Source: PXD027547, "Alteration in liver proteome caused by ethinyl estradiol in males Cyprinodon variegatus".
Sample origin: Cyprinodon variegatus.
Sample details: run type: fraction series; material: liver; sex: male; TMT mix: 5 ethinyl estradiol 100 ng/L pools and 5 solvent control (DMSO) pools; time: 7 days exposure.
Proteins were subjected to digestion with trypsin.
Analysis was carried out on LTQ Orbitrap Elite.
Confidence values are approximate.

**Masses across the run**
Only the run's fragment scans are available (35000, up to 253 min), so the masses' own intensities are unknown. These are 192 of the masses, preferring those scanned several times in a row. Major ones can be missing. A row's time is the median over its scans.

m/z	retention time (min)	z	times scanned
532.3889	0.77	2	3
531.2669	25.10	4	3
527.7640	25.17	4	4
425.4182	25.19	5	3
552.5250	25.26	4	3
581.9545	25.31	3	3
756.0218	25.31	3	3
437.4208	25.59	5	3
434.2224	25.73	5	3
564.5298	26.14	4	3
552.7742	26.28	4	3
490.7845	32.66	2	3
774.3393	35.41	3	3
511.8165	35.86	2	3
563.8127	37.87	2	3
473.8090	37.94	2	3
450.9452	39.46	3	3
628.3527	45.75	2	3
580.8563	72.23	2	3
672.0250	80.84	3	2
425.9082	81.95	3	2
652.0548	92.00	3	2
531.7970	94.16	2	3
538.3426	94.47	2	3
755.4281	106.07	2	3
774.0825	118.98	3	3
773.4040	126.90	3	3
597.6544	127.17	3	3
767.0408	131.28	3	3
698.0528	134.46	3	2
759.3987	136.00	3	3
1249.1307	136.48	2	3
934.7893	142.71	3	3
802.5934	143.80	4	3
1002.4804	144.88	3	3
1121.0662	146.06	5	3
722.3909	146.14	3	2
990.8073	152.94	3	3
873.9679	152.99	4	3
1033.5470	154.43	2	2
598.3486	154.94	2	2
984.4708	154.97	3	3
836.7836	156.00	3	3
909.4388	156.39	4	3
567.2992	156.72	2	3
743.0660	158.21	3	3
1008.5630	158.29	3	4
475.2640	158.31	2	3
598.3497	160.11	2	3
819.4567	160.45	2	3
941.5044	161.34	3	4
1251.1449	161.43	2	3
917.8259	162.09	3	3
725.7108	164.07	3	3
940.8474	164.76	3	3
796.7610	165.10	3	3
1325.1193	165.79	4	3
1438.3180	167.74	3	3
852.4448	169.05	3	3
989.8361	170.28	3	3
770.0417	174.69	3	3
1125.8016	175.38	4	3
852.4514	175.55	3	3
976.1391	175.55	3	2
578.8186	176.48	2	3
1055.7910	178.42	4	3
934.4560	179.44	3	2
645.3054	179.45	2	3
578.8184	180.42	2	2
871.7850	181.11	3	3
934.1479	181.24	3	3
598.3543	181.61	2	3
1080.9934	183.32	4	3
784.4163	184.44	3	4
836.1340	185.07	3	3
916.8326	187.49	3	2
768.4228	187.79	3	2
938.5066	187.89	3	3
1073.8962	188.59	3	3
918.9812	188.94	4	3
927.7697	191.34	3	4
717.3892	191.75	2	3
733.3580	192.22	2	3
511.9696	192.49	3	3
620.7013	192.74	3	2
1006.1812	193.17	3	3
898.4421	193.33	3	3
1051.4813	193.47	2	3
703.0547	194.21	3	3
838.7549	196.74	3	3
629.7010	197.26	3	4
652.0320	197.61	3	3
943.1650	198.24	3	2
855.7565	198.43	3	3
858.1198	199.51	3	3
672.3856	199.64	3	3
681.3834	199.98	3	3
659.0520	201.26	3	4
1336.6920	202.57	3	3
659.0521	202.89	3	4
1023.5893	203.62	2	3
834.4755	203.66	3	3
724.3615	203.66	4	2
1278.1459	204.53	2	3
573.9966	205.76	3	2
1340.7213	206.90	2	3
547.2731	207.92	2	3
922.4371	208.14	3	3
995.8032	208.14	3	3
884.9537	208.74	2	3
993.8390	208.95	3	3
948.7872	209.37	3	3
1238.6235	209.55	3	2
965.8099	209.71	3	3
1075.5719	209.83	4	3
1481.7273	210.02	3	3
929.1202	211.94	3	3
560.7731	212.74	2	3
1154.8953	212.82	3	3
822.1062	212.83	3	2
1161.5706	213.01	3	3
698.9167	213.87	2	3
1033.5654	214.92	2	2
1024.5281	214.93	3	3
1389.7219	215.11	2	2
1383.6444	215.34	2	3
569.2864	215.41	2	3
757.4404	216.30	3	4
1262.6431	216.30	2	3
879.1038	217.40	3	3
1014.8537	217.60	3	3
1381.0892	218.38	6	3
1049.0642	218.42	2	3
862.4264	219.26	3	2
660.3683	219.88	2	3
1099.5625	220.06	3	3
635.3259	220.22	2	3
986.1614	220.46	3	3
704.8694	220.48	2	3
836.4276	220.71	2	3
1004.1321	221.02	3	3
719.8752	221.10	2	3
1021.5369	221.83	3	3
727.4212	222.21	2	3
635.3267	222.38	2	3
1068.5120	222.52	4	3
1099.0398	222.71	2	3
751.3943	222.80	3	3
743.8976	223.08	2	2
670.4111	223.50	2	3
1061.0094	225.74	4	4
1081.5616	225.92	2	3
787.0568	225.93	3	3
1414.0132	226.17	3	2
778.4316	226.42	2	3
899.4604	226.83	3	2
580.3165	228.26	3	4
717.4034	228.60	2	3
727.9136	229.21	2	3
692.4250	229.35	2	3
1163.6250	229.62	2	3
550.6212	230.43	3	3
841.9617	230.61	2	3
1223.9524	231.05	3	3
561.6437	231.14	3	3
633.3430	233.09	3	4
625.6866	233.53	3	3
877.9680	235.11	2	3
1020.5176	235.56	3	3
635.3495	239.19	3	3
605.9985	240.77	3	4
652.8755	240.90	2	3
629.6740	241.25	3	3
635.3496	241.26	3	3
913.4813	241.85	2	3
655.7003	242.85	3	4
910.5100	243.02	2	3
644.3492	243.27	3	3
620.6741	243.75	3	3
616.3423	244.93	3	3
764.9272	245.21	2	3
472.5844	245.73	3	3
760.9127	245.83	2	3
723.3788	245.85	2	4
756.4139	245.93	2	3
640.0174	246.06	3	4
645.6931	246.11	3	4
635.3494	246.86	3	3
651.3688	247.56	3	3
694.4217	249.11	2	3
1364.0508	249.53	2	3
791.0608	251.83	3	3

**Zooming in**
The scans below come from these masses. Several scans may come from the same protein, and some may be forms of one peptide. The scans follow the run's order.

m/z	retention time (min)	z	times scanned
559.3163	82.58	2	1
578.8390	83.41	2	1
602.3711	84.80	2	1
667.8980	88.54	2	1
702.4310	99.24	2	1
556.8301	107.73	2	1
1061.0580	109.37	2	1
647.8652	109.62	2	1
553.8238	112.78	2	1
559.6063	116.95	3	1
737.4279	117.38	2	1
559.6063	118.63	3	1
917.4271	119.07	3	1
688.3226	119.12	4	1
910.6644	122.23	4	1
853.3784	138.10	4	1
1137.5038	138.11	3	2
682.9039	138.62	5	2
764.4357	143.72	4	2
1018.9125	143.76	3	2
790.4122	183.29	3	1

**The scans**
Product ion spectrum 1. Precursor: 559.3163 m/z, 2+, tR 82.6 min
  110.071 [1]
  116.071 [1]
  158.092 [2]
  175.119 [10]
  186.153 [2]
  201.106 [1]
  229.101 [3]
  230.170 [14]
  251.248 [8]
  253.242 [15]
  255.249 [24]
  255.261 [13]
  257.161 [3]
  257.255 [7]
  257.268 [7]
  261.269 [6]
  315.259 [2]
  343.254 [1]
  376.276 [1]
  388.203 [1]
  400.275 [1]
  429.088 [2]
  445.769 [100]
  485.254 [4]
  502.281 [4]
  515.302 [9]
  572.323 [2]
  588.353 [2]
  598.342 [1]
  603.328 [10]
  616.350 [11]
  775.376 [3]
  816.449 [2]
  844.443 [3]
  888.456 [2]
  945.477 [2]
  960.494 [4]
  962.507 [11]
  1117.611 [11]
Fragment matches: {"y1+": 175.12, "y4+": 502.28, "y5+": 603.33, "y7+": 775.38, "b1+": 343.25, "b2+": 400.28, "b3+": 515.30, "b4+": 616.35, "b6+": 844.44, "y1-NH3+": 158.09, "y2-NH3+": 257.16, "y3-NH3+": 388.20, "y4-NH3+": 485.25, "b4-H2O+": 598.34, "a1+": 315.26, "a4+": 588.35, "a6+": 816.45, "tag ion": 230.17}
Match: (+229.16)-IGDTPMVR [very strong, 99%]
Protein: Cystathionine beta-synthase (A0A3Q2D3F5)

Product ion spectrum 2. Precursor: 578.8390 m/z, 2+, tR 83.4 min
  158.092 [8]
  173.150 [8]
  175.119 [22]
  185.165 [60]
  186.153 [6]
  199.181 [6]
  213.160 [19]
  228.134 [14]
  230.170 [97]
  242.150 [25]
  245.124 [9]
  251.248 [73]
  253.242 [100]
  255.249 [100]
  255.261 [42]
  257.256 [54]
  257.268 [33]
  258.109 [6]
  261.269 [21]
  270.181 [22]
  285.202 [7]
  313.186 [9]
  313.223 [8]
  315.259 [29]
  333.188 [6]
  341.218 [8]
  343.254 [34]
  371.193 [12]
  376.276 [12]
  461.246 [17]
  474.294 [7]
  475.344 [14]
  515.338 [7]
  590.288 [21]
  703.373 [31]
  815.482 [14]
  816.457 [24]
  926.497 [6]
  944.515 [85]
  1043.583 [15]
Fragment matches: {"y1+": 175.12, "y3+": 333.19, "y4+": 461.25, "y5+": 590.29, "y6+": 703.37, "y7+": 816.46, "y9+": 944.52, "y10+": 1043.58, "b2+": 213.16, "b3+": 270.18, "b4+": 341.22, "y1-NH3+": 158.09, "y2-NH3+": 245.12, "y9-H2O+": 926.50, "a2+": 185.17, "a4+": 313.22, "internal-VGA": 228.13, "internal-GAL": 242.15, "internal-IEQ": 371.19}
Match: IVGALIEQASR [very strong, 99%]
Protein: Ornithine aminotransferase (A0A3Q2EC45)

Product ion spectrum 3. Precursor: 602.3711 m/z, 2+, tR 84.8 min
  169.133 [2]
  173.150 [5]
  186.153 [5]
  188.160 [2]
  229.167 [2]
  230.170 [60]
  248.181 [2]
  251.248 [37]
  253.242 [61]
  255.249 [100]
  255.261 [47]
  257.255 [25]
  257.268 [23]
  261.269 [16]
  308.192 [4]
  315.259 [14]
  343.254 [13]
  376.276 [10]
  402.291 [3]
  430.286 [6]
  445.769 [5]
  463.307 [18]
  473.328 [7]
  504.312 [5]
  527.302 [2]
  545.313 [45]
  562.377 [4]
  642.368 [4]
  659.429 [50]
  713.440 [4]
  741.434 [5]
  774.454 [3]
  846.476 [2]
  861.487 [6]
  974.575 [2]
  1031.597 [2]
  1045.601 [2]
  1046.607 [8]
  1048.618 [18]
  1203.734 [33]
Fragment matches: {"y1+": 376.28, "y2+": 463.31, "y3+": 562.38, "y4+": 659.43, "y5+": 774.45, "y6+": 861.49, "b1+": 343.25, "b2+": 430.29, "b3+": 545.31, "b4+": 642.37, "b5+": 741.43, "b3-H2O+": 527.30, "a1+": 315.26, "a2+": 402.29, "a5+": 713.44, "parent+": 1203.73, "tag ion": 230.17}
Match: (+229.16)-LSDPVSK(+229.16) [very strong, 99%]
Protein: Cystathionine beta-synthase (A0A3Q2D3F5)

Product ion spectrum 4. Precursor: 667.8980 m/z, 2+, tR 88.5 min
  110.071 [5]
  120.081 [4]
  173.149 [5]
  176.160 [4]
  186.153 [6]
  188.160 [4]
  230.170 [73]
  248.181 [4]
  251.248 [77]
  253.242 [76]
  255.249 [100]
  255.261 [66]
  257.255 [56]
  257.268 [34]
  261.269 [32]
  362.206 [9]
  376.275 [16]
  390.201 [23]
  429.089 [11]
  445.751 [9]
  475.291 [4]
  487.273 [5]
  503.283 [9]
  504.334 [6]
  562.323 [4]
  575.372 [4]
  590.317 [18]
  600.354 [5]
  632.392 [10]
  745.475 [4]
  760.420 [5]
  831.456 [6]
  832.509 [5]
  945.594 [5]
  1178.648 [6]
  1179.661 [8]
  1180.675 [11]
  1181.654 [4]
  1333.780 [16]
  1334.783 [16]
Fragment matches: {"y1+": 376.28, "y2+": 504.33, "y3+": 575.37, "y4+": 632.39, "y5+": 745.48, "y6+": 832.51, "y7+": 945.59, "b1+": 390.20, "b2+": 503.28, "b3+": 590.32, "b5+": 760.42, "b6+": 831.46, "a1+": 362.21, "a2+": 475.29, "a3+": 562.32, "parent+": 1334.78, "tag ion": 230.17}
Match: (+229.16)-C(+57.02)LSLGAQK(+229.16) [very strong, 99%]
Protein: Hydroxysteroid (11-beta) dehydrogenase 1-like a (A0A3Q2EB19)

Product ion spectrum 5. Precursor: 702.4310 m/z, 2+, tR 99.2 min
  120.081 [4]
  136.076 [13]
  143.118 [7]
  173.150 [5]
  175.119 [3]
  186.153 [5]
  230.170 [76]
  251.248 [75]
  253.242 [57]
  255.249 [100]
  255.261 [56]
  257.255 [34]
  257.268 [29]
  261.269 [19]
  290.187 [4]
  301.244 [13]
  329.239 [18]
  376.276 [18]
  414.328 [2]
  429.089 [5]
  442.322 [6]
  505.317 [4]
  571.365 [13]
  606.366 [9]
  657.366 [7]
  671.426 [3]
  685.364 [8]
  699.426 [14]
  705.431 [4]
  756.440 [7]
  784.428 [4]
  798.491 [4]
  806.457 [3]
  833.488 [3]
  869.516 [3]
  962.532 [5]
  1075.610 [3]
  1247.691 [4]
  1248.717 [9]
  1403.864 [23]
Fragment matches: {"y1+": 376.28, "y2+": 505.32, "y3+": 606.37, "y4+": 705.43, "y5+": 833.49, "y6+": 962.53, "y7+": 1075.61, "b1+": 329.24, "b2+": 442.32, "b3+": 571.37, "b4+": 699.43, "b5+": 798.49, "a1+": 301.24, "a2+": 414.33, "a4+": 671.43, "tag ion": 230.17}
Match: (+229.16)-VLQ(+0.98)QVTEK(+229.16) [very strong, 99%]
Protein: Hydroxysteroid (11-beta) dehydrogenase 1-like a (A0A3Q2EB19)

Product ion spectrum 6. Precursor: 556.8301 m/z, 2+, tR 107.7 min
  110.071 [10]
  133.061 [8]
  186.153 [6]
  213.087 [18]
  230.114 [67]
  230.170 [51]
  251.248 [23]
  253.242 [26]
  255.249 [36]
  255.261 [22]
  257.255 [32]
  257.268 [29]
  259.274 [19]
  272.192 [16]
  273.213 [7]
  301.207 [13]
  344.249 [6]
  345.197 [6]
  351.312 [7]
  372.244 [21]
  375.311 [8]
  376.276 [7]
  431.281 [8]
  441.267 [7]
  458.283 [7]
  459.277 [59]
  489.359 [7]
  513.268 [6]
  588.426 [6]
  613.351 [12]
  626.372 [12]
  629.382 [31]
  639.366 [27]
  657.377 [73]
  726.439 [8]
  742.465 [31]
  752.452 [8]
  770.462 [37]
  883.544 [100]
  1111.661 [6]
Fragment matches: {"y1+": 133.06, "y2+": 230.11, "b1+": 301.21, "b2+": 372.24, "b3+": 459.28, "b5+": 657.38, "b6+": 770.46, "b7+": 883.54, "y2-NH3+": 213.09, "b3-H2O+": 441.27, "b5-H2O+": 639.37, "b6-H2O+": 752.45, "a1+": 273.21, "a2+": 344.25, "a3+": 431.28, "a5+": 629.38, "a6+": 742.47, "tag ion": 230.17}
Match: (+229.16)-AASPTILPN [very strong, 99%]
Protein: Cystathionine beta-synthase (A0A3Q2D3F5)

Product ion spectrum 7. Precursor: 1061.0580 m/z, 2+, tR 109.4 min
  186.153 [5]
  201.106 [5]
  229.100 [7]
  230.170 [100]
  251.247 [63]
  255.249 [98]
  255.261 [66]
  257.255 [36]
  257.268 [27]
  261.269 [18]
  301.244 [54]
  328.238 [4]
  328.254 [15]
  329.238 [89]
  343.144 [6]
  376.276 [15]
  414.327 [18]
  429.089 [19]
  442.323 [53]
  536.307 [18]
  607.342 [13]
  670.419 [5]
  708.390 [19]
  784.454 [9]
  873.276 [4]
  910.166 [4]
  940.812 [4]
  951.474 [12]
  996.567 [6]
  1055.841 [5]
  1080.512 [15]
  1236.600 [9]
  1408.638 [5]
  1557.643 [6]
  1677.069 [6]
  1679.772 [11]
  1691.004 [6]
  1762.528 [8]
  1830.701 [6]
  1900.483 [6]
Fragment matches: {"y1+": 376.28, "y2+": 536.31, "y3+": 607.34, "y4+": 708.39, "y7+": 951.47, "y8+": 1080.51, "y10+": 1236.60, "y14+": 1679.77, "b1+": 329.24, "b2+": 442.32, "b4+": 670.42, "b5+": 784.45, "a1+": 301.24, "a2+": 414.33, "internal-PMN": 343.14, "tag ion": 230.17}
Match: (+229.16)-VLPMNTGVEGGETAC(+57.02)K(+229.16) [very strong, 99%]
Protein: Ornithine aminotransferase (A0A3Q2EC45)

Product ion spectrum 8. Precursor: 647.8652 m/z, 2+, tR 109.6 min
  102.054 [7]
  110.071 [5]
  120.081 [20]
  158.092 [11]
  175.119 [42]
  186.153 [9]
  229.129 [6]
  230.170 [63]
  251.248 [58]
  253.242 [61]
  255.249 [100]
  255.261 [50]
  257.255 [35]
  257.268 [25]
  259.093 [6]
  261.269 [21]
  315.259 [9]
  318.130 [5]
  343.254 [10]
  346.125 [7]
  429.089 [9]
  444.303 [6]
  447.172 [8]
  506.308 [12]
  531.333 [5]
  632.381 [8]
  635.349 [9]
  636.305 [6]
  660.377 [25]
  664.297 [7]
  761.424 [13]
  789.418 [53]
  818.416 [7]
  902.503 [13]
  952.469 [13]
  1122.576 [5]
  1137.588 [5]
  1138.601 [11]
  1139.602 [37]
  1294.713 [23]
Fragment matches: {"y1+": 175.12, "y4+": 506.31, "y5+": 635.35, "y8+": 952.47, "b1+": 343.25, "b2+": 444.30, "b3+": 531.33, "b4+": 660.38, "b5+": 789.42, "b6+": 902.50, "y1-NH3+": 158.09, "y2-NH3+": 229.13, "a1+": 315.26, "a4+": 632.38, "a5+": 761.42, "parent+": 1294.71, "internal-TSE": 318.13, "internal-SEE": 346.13, "internal-TSEE": 447.17, "imm E": 102.05, "imm F": 120.08, "tag ion": 230.17}
Match: (+229.16)-LTSEEIFAR [very strong, 99%]
Protein: Ornithine aminotransferase (A0A3Q2EC45)

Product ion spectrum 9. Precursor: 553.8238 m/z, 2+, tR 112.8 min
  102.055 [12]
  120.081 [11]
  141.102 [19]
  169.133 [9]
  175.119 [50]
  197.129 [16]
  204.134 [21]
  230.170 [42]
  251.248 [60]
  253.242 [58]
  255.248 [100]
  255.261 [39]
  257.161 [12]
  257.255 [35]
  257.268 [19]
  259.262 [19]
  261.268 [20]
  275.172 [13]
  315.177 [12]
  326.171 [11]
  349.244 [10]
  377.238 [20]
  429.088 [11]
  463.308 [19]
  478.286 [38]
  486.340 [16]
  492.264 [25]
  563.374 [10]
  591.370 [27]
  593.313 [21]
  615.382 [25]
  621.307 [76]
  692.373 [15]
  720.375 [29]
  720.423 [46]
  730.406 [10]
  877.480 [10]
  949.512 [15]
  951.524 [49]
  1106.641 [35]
Fragment matches: {"y1+": 175.12, "y4+": 486.34, "y5+": 615.38, "y6+": 730.41, "b1+": 377.24, "b2+": 492.26, "b3+": 621.31, "b4+": 720.38, "y2-NH3+": 257.16, "a1+": 349.24, "a3+": 593.31, "parent+": 1106.64, "imm E": 102.06, "imm F": 120.08, "tag ion": 230.17}
Match: (+229.16)-FDEVLVR [very strong, 99%]
Protein: Myosin Ic, paralog a (A0A3Q2DGK3)

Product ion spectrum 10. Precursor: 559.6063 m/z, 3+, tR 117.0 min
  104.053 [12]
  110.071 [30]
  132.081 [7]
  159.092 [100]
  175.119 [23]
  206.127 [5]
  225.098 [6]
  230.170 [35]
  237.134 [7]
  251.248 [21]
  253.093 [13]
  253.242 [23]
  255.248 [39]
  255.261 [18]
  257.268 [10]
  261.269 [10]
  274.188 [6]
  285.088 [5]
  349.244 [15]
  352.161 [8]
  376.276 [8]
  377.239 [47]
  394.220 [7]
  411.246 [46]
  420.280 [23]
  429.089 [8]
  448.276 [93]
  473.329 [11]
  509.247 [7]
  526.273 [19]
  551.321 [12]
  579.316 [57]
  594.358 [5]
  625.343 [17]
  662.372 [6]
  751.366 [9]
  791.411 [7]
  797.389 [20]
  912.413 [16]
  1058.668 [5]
Fragment matches: {"y1+": 175.12, "y2+": 274.19, "y3+": 411.25, "y3++": 206.13, "y4+": 526.27, "y5+": 625.34, "y7+": 797.39, "y8+": 912.41, "b1+": 377.24, "b2+": 448.28, "b3+": 579.32, "y3-NH3+": 394.22, "y4-NH3+": 509.25, "a1+": 349.24, "a2+": 420.28, "a3+": 551.32, "internal-DH-CO": 225.10, "internal-HV": 237.13, "internal-DH": 253.09, "internal-VDH": 352.16, "imm M": 104.05, "imm H": 110.07, "imm W": 159.09, "tag ion": 230.17}
Match: (+229.16)-FAMWN(+0.98)GDVDHVR [very strong, 99%]
Protein: Hydroxysteroid (11-beta) dehydrogenase 1-like a (A0A3Q2EB19)

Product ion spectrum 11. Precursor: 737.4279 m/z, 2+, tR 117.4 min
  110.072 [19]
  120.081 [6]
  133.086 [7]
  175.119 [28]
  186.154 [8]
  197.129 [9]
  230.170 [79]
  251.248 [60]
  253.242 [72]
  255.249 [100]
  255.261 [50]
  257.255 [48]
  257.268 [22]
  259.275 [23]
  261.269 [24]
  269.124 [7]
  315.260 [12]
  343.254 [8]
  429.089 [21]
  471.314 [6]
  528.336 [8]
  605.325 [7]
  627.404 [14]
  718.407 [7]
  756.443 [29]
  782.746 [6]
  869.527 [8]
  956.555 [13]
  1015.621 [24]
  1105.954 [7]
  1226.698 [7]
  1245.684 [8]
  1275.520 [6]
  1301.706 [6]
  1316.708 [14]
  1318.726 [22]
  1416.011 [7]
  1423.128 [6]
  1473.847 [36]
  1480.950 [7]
Fragment matches: {"y1+": 175.12, "y5+": 605.33, "y6+": 718.41, "b1+": 343.25, "b2+": 471.31, "b3+": 528.34, "b4+": 627.40, "b5+": 756.44, "b6+": 869.53, "b7+": 956.56, "a1+": 315.26, "parent+": 1473.85, "tag ion": 230.17}
Match: (+229.16)-LQGVEISITER [very strong, 99%]
Protein: Nodal modulator (A0A3Q2EG50)

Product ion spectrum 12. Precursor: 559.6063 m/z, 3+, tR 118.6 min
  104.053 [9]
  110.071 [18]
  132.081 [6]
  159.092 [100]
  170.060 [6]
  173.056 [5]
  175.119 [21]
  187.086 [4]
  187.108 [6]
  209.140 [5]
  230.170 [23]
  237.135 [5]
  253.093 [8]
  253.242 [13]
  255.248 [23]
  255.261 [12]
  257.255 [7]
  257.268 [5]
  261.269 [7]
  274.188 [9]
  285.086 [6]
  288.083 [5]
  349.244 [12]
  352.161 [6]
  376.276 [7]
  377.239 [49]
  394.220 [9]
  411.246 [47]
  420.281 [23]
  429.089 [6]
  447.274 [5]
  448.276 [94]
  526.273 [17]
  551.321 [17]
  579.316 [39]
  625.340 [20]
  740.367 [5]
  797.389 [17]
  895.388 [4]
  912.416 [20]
Same precursor as scan 10, but 2 min later. The peaks in common include that scan's b3+, y1+, y2+, y3+, y4+, y5+, y7+ and y8+.
Fragment matches: {"y1+": 175.12, "y2+": 274.19, "y3+": 411.25, "y4+": 526.27, "y5+": 625.34, "y6+": 740.37, "y7+": 797.39, "y8+": 912.42, "b1+": 377.24, "b2+": 448.28, "b3+": 579.32, "y3-NH3+": 394.22, "y8-NH3+": 895.39, "a1+": 349.24, "a2+": 420.28, "a3+": 551.32, "internal-N(+0.98)G": 173.06, "internal-HV-CO": 209.14, "internal-HV": 237.14, "internal-DH": 253.09, "internal-N(+0.98)GD": 288.08, "internal-VDH": 352.16, "imm M": 104.05, "imm H": 110.07, "imm W": 159.09, "tag ion": 230.17}
Match: (+229.16)-FAMWN(+0.98)GDVDHVR [very strong, 99%]
Protein: Hydroxysteroid (11-beta) dehydrogenase 1-like a (A0A3Q2EB19)

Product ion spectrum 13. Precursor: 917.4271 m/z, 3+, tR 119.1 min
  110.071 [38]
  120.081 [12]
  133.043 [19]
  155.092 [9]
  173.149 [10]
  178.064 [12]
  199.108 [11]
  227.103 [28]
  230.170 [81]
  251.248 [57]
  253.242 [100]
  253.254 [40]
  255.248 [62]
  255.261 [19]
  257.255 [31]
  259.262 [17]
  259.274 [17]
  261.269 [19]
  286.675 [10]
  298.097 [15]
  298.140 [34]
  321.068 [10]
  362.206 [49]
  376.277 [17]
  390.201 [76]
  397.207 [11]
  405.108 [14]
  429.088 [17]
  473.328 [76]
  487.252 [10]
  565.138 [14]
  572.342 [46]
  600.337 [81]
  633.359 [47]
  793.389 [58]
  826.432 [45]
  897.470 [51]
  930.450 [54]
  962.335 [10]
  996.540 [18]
Fragment matches: {"y1+": 376.28, "y2+": 473.33, "y3+": 633.36, "y4+": 793.39, "y5+": 930.45, "b1+": 390.20, "b2+": 487.25, "b3+": 600.34, "b5+": 826.43, "b6+": 897.47, "b7+": 996.54, "a1+": 362.21, "a3+": 572.34, "internal-PE-CO": 199.11, "internal-PE": 227.10, "internal-HC(+57.02)": 298.10, "internal-PEA": 298.14, "internal-C(+57.02)C(+57.02)": 321.07, "internal-PEAV": 397.21, "internal-C(+57.02)ED": 405.11, "internal-C(+57.02)C(+57.02)ED": 565.14, "imm H": 110.07, "imm F": 120.08, "imm C(cam)": 133.04, "tag ion": 230.17}
Match: (+229.16)-C(+57.02)PLPEAVC(+57.02)C(+57.02)EDFIHC(+57.02)C(+57.02)PK(+229.16) [very strong, 99%]
Protein: Granulins domain-containing protein (A0A3Q2D378)

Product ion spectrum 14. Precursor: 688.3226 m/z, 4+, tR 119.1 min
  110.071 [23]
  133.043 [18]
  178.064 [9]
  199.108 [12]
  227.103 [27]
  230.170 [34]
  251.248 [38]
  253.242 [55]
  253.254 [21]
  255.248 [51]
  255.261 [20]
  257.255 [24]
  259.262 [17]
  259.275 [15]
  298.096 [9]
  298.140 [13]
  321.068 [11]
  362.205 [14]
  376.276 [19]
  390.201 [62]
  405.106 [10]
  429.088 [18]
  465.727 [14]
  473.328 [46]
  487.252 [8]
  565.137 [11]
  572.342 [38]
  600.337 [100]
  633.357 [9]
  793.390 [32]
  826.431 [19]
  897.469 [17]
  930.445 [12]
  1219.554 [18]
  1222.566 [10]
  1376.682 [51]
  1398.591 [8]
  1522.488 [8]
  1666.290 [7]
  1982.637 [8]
Same neutral mass as scan 13, in a different charge state and at about the same time. Shared peaks include scan 13's b3+, b5+, b6+, y1+, y2+, y3+, y4+ and y5+.
Fragment matches: {"y1+": 376.28, "y2+": 473.33, "y3+": 633.36, "y4+": 793.39, "y5+": 930.45, "y5++": 465.73, "b1+": 390.20, "b2+": 487.25, "b3+": 600.34, "b5+": 826.43, "b6+": 897.47, "a1+": 362.21, "a3+": 572.34, "internal-PE-CO": 199.11, "internal-PE": 227.10, "internal-HC(+57.02)": 298.10, "internal-PEA": 298.14, "internal-C(+57.02)C(+57.02)": 321.07, "internal-C(+57.02)ED": 405.11, "internal-C(+57.02)C(+57.02)ED": 565.14, "imm H": 110.07, "imm C(cam)": 133.04, "tag ion": 230.17}
Match: (+229.16)-C(+57.02)PLPEAVC(+57.02)C(+57.02)EDFIHC(+57.02)C(+57.02)PK(+229.16) [very strong, 99%]
Protein: Granulins domain-containing protein (A0A3Q2D378)

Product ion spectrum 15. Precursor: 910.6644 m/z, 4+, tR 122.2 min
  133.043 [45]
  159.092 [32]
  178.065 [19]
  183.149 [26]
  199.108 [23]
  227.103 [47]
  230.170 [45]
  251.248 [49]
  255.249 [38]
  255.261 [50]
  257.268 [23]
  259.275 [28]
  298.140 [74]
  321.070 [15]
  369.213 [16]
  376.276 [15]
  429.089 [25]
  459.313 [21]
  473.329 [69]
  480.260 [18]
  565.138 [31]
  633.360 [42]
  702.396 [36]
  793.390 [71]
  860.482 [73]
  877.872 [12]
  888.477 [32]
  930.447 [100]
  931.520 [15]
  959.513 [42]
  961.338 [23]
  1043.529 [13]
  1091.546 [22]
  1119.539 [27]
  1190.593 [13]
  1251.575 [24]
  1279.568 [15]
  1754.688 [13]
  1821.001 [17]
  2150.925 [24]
Relative to scan 14, this peptide measures about 889.37 Da heavier. The peaks in common include that scan's y1+, y2+, y3+, y4+ and y5+. Moved by the same mass: that scan's b1+ to 1279.57 (b9+ here).
Fragment matches: {"y1+": 376.28, "y2+": 473.33, "y3+": 633.36, "y4+": 793.39, "y5+": 930.45, "y6+": 1043.53, "y7+": 1190.59, "y11++": 877.87, "y15+": 2150.93, "b2+": 459.31, "b5+": 702.40, "b6+": 888.48, "b7+": 959.51, "b7++": 480.26, "b8+": 1119.54, "b9+": 1279.57, "a6+": 860.48, "a7+": 931.52, "a8+": 1091.55, "a9+": 1251.58, "internal-PE-CO": 199.11, "internal-PE": 227.10, "internal-PEA": 298.14, "internal-C(+57.02)C(+57.02)": 321.07, "internal-C(+57.02)C(+57.02)ED": 565.14, "imm C(cam)": 133.04, "imm W": 159.09, "tag ion": 230.17}
Match: TK(+229.16)EGGWAC(+57.02)C(+57.02)PLPEAVC(+57.02)C(+57.02)EDFIHC(+57.02)C(+57.02)PK(+229.16) [very strong, 99%]
Protein: Granulins domain-containing protein (A0A3Q2D378)

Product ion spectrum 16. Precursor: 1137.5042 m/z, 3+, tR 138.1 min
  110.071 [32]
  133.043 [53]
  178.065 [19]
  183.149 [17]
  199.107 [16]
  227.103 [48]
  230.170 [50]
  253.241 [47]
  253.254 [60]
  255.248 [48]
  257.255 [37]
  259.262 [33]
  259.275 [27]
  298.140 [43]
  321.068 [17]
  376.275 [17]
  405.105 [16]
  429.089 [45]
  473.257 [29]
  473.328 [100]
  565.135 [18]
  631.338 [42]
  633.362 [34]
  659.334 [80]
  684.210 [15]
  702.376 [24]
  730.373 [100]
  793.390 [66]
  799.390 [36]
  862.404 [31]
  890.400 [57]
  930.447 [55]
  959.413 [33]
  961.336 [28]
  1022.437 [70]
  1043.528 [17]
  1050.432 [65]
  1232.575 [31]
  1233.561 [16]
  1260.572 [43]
Relative to scan 15, the neutral mass is about 229.14 Da lighter. The peaks in common include that scan's y1+, y2+, y3+, y4+, y5+ and y6+. Moved by the same mass: that scan's b5+ to 473.26 (b3+ here), b6+ to 659.33 (b4+ here), b7+ to 730.37 (b5+ here), b8+ to 890.40 (b6+ here), b9+ to 1050.43 (b7+ here).
Fragment matches: {"y1+": 376.28, "y2+": 473.33, "y3+": 633.36, "y4+": 793.39, "y5+": 930.45, "y6+": 1043.53, "b3+": 473.26, "b4+": 659.33, "b5+": 730.37, "b6+": 890.40, "b7+": 1050.43, "b9+": 1260.57, "a4+": 631.34, "a5+": 702.38, "a6+": 862.40, "a7+": 1022.44, "a9+": 1232.58, "internal-PE-CO": 199.11, "internal-PE": 227.10, "internal-PEA": 298.14, "internal-C(+57.02)C(+57.02)": 321.07, "internal-C(+57.02)ED": 405.11, "internal-C(+57.02)C(+57.02)ED": 565.14, "imm H": 110.07, "imm C(cam)": 133.04, "tag ion": 230.17}
Match: (+229.16)-EGGWAC(+57.02)C(+57.02)PLPEAVC(+57.02)C(+57.02)EDFIHC(+57.02)C(+57.02)PK(+229.16) [very strong, 99%]
Protein: Granulins domain-containing protein (A0A3Q2D378)

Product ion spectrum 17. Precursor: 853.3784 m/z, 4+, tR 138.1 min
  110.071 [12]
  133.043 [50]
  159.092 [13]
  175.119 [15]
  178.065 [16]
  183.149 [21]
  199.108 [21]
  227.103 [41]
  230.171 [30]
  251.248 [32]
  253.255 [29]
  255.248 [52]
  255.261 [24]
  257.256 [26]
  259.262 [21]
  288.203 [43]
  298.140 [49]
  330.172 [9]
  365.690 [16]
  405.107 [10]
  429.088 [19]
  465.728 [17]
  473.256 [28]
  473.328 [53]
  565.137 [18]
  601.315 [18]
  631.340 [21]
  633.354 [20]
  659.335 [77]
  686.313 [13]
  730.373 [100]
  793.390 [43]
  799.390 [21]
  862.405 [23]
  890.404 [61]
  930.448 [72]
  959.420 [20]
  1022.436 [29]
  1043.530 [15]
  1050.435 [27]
The same neutral mass as scan 16, at another charge and at about the same time. Shared peaks include that scan's b5+, b6+, b7+, y2+, y3+, y4+, y5+ and y6+.
Fragment matches: {"y2+": 473.33, "y3+": 633.35, "y4+": 793.39, "y5+": 930.45, "y5++": 465.73, "y6+": 1043.53, "b3+": 473.26, "b4+": 659.34, "b5+": 730.37, "b6+": 890.40, "b7+": 1050.44, "a4+": 631.34, "a6+": 862.41, "a7+": 1022.44, "internal-PE-CO": 199.11, "internal-PE": 227.10, "internal-PEA": 298.14, "internal-C(+57.02)ED": 405.11, "internal-C(+57.02)C(+57.02)ED": 565.14, "imm H": 110.07, "imm C(cam)": 133.04, "imm W": 159.09, "tag ion": 230.17}
Match: (+229.16)-EGGWAC(+57.02)C(+57.02)PLPEAVC(+57.02)C(+57.02)EDFIHC(+57.02)C(+57.02)PK(+229.16) [strong, 90%]
Protein: Granulins domain-containing protein (A0A3Q2D378)

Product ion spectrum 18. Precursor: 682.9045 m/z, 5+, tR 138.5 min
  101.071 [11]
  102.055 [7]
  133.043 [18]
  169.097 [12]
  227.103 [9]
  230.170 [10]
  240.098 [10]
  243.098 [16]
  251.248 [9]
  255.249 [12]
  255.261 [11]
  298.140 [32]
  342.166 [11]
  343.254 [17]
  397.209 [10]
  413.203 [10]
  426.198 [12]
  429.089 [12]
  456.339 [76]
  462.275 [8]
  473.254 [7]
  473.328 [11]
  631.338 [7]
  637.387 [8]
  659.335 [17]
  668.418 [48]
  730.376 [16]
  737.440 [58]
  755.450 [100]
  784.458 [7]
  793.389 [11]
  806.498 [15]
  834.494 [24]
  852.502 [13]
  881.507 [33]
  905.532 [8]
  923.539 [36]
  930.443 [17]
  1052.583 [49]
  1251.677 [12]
Same neutral mass as scan 17, in a different charge state and at about the same time. Recurring here: scan 17's b3+, b4+, b5+, y2+, y4+ and y5+.
Fragment matches: {"y2+": 473.33, "y4+": 793.39, "y5+": 930.44, "b3+": 473.25, "b4+": 659.34, "b5+": 730.38, "a4+": 631.34, "imm E": 102.06, "imm C(cam)": 133.04, "tag ion": 230.17}
Match: (+229.16)-EGGWAC(+57.02)C(+57.02)PLPEAVC(+57.02)C(+57.02)EDFIHC(+57.02)C(+57.02)PK(+229.16) [strong, 90%]
Protein: Granulins domain-containing protein (A0A3Q2D378)

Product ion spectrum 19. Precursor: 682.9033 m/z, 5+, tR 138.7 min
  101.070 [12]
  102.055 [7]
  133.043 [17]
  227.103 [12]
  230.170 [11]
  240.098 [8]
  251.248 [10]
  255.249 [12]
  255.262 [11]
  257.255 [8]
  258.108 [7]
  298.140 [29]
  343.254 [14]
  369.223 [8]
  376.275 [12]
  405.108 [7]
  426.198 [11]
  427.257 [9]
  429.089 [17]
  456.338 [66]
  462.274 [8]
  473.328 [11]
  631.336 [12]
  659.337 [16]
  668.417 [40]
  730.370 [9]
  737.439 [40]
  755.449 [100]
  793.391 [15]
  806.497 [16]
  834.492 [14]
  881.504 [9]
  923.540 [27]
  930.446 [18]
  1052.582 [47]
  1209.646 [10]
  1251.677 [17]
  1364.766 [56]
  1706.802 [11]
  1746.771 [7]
The same neutral mass as scan 17, in a different charge state. The peaks in common include that scan's b4+, b5+, y2+, y4+ and y5+.
Fragment matches: {"y1+": 376.28, "y2+": 473.33, "y4+": 793.39, "y5+": 930.45, "b4+": 659.34, "b5+": 730.37, "a4+": 631.34, "imm E": 102.06, "imm C(cam)": 133.04, "tag ion": 230.17}
Match: (+229.16)-EGGWAC(+57.02)C(+57.02)PLPEAVC(+57.02)C(+57.02)EDFIHC(+57.02)C(+57.02)PK(+229.16) [strong, 90%]
Protein: Granulins domain-containing protein (A0A3Q2D378)

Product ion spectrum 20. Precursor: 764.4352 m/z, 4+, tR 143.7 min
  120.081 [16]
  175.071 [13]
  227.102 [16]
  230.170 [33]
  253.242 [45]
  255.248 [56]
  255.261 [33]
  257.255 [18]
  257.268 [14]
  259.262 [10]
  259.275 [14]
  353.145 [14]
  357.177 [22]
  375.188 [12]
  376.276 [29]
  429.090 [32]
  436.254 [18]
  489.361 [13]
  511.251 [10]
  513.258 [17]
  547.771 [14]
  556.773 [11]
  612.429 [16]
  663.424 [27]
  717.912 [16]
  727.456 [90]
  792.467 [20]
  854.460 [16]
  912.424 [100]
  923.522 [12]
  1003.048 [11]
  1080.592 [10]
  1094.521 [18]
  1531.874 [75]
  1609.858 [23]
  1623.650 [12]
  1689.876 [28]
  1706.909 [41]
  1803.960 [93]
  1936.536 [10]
Fragment matches: {"y1+": 376.28, "y8++": 717.91, "y9+": 1531.87, "b4+": 612.43, "b5+": 727.46, "internal-EIN": 357.18, "tag ion": 230.17}
Match: (+229.16)-IIGVDPEGSILAEPEEINK(+229.16)TDK(+229.16) [weak, 60%]
Protein: Cystathionine beta-synthase (A0A3Q2D3F5), if the peptide is right

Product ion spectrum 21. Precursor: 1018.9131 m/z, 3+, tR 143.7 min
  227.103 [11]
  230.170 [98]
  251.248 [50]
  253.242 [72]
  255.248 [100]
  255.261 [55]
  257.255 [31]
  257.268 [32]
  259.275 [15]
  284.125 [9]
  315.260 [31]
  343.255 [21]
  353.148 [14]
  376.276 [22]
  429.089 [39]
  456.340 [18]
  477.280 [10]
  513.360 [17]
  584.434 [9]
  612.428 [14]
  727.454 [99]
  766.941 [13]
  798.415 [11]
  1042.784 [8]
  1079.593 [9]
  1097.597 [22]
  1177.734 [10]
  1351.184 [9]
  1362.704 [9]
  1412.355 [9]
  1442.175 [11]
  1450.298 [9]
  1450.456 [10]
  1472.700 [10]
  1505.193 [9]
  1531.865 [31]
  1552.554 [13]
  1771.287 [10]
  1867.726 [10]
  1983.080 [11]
Fragment matches: {"y1+": 376.28, "y9+": 1531.87, "b1+": 343.26, "b2+": 456.34, "b3+": 513.36, "b4+": 612.43, "b5+": 727.45, "b9+": 1097.60, "b9-H2O+": 1079.59, "a1+": 315.26, "a4+": 584.43, "internal-PEG": 284.13, "tag ion": 230.17}
Match: (+229.16)-IIGVDPEGSILAEPEEINK(+229.16)TDK(+229.16) [strong, 90%]
Protein: Cystathionine beta-synthase (A0A3Q2D3F5)

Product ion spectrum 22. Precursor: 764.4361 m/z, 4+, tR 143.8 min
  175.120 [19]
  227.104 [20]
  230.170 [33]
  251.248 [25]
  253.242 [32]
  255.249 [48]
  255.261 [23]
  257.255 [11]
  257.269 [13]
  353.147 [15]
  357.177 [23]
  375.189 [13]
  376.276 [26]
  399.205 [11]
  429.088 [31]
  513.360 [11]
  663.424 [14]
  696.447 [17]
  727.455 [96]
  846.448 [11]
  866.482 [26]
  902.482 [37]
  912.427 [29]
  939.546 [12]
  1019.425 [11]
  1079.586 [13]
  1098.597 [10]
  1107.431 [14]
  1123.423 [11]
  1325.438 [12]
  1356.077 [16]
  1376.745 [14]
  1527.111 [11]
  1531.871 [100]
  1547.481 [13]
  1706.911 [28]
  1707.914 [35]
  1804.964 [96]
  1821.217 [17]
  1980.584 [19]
Same neutral mass as scan 21, in a different charge state and at about the same time. Recurring here: scan 21's b3+, b5+, y1+ and y9+.
Fragment matches: {"y1+": 376.28, "y9+": 1531.87, "y11++": 866.48, "b3+": 513.36, "b5+": 727.46, "b9-H2O+": 1079.59, "internal-EIN": 357.18, "tag ion": 230.17}
Match: (+229.16)-IIGVDPEGSILAEPEEINK(+229.16)TDK(+229.16) [weak, 60%]
Protein: Cystathionine beta-synthase (A0A3Q2D3F5), if the peptide is right

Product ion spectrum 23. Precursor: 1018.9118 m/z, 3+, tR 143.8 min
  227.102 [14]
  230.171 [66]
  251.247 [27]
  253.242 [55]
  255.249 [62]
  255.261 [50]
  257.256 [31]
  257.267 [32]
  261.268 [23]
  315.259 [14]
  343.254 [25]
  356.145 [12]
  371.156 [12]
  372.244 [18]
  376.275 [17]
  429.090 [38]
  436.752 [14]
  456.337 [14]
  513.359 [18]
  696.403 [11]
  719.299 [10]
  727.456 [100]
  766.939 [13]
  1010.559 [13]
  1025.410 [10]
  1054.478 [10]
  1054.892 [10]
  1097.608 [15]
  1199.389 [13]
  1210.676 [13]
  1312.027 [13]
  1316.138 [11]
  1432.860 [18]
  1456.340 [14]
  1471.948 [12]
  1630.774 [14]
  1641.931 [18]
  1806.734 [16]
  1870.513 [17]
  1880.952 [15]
Same precursor as scan 21 and at about the same time. The peaks in common include that scan's b1+, b2+, b3+, b5+, b9+ and y1+.
Fragment matches: {"y1+": 376.28, "b1+": 343.25, "b2+": 456.34, "b3+": 513.36, "b5+": 727.46, "b8+": 1010.56, "b9+": 1097.61, "b10+": 1210.68, "a1+": 315.26, "internal-EPE": 356.15, "internal-PEGS": 371.16, "tag ion": 230.17}
Match: (+229.16)-IIGVDPEGSILAEPEEINK(+229.16)TDK(+229.16) [strong, 90%]
Protein: Cystathionine beta-synthase (A0A3Q2D3F5)

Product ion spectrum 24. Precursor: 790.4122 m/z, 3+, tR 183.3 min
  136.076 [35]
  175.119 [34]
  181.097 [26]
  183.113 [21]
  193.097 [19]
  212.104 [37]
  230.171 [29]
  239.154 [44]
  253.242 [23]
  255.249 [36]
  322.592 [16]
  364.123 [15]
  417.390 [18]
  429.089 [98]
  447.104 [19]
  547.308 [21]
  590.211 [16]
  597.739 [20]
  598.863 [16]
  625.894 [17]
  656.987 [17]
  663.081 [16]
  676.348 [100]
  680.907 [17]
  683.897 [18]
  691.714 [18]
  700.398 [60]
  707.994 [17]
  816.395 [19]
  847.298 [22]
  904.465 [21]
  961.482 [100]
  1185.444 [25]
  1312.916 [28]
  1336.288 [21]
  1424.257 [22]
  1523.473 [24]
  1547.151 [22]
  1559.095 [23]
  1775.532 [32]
Fragment matches: {"y1+": 175.12, "y6+": 700.40, "b3+": 547.31, "b4+": 676.35, "b6+": 904.47, "b7+": 961.48, "imm Y": 136.08, "tag ion": 230.17}
Match: (+229.16)-GPYEVEGIGYDFIPTVLDR [strong, 85%]
Protein: Cystathionine beta-synthase (A0A3Q2D3F5)

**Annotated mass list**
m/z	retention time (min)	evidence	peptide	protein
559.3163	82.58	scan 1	(+229.16)-IGDTPMVR	Cystathionine beta-synthase (A0A3Q2D3F5)
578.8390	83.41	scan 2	IVGALIEQASR	Ornithine aminotransferase (A0A3Q2EC45)
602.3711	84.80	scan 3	(+229.16)-LSDPVSK(+229.16)	Cystathionine beta-synthase (A0A3Q2D3F5)
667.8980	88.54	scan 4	(+229.16)-C(+57.02)LSLGAQK(+229.16)	Hydroxysteroid (11-beta) dehydrogenase 1-like a (A0A3Q2EB19)
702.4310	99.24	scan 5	(+229.16)-VLQ(+0.98)QVTEK(+229.16)	Hydroxysteroid (11-beta) dehydrogenase 1-like a (A0A3Q2EB19)
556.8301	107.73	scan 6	(+229.16)-AASPTILPN	Cystathionine beta-synthase (A0A3Q2D3F5)
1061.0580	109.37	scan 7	(+229.16)-VLPMNTGVEGGETAC(+57.02)K(+229.16)	Ornithine aminotransferase (A0A3Q2EC45)
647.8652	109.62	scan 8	(+229.16)-LTSEEIFAR	Ornithine aminotransferase (A0A3Q2EC45)
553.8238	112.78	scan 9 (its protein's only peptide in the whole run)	(+229.16)-FDEVLVR	Myosin Ic, paralog a (A0A3Q2DGK3) (rests on one peptide)
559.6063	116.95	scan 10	(+229.16)-FAMWN(+0.98)GDVDHVR	Hydroxysteroid (11-beta) dehydrogenase 1-like a (A0A3Q2EB19)
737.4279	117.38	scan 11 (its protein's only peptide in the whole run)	(+229.16)-LQGVEISITER	Nodal modulator (A0A3Q2EG50) (rests on one peptide)
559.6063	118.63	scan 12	(+229.16)-FAMWN(+0.98)GDVDHVR	Hydroxysteroid (11-beta) dehydrogenase 1-like a (A0A3Q2EB19)
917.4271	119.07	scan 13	(+229.16)-C(+57.02)PLPEAVC(+57.02)C(+57.02)EDFIHC(+57.02)C(+57.02)PK(+229.16)	Granulins domain-containing protein (A0A3Q2D378)
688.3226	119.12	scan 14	(+229.16)-C(+57.02)PLPEAVC(+57.02)C(+57.02)EDFIHC(+57.02)C(+57.02)PK(+229.16)	Granulins domain-containing protein (A0A3Q2D378)
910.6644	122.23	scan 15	TK(+229.16)EGGWAC(+57.02)C(+57.02)PLPEAVC(+57.02)C(+57.02)EDFIHC(+57.02)C(+57.02)PK(+229.16)	Granulins domain-containing protein (A0A3Q2D378)
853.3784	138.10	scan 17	(+229.16)-EGGWAC(+57.02)C(+57.02)PLPEAVC(+57.02)C(+57.02)EDFIHC(+57.02)C(+57.02)PK(+229.16)	Granulins domain-containing protein (A0A3Q2D378)
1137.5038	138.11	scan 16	(+229.16)-EGGWAC(+57.02)C(+57.02)PLPEAVC(+57.02)C(+57.02)EDFIHC(+57.02)C(+57.02)PK(+229.16)	Granulins domain-containing protein (A0A3Q2D378)
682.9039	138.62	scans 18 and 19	(+229.16)-EGGWAC(+57.02)C(+57.02)PLPEAVC(+57.02)C(+57.02)EDFIHC(+57.02)C(+57.02)PK(+229.16)	Granulins domain-containing protein (A0A3Q2D378)
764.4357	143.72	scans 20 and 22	(+229.16)-IIGVDPEGSILAEPEEINK(+229.16)TDK(+229.16) (uncertain)	Cystathionine beta-synthase (A0A3Q2D3F5), if the peptide is right
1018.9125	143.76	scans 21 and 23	(+229.16)-IIGVDPEGSILAEPEEINK(+229.16)TDK(+229.16)	Cystathionine beta-synthase (A0A3Q2D3F5)
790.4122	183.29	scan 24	(+229.16)-GPYEVEGIGYDFIPTVLDR	Cystathionine beta-synthase (A0A3Q2D3F5)

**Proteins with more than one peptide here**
- Scans 1, 3, 6, 21, 23 and 24: 5 peptides of Cystathionine beta-synthase (A0A3Q2D3F5). These scans cover residues 95-103, 108-115, 301-341 and 499-505 of its 584 residues. Scans 20 and 22 may belong here too.
- Scans 2, 7 and 8: 3 peptides of Ornithine aminotransferase (A0A3Q2EC45). These scans cover residues 35-43, 94-104 and 133-148 of its 436 residues.
- Scans 4, 5, 10 and 12: 3 peptides of Hydroxysteroid (11-beta) dehydrogenase 1-like a (A0A3Q2EB19). These scans cover residues 69-84 and 125-136 of its 287 residues.
- Scans 13, 14, 15, 16, 17, 18 and 19: 3 peptides of Granulins domain-containing protein (A0A3Q2D378). These scans cover residues 21-46 of its 77 residues.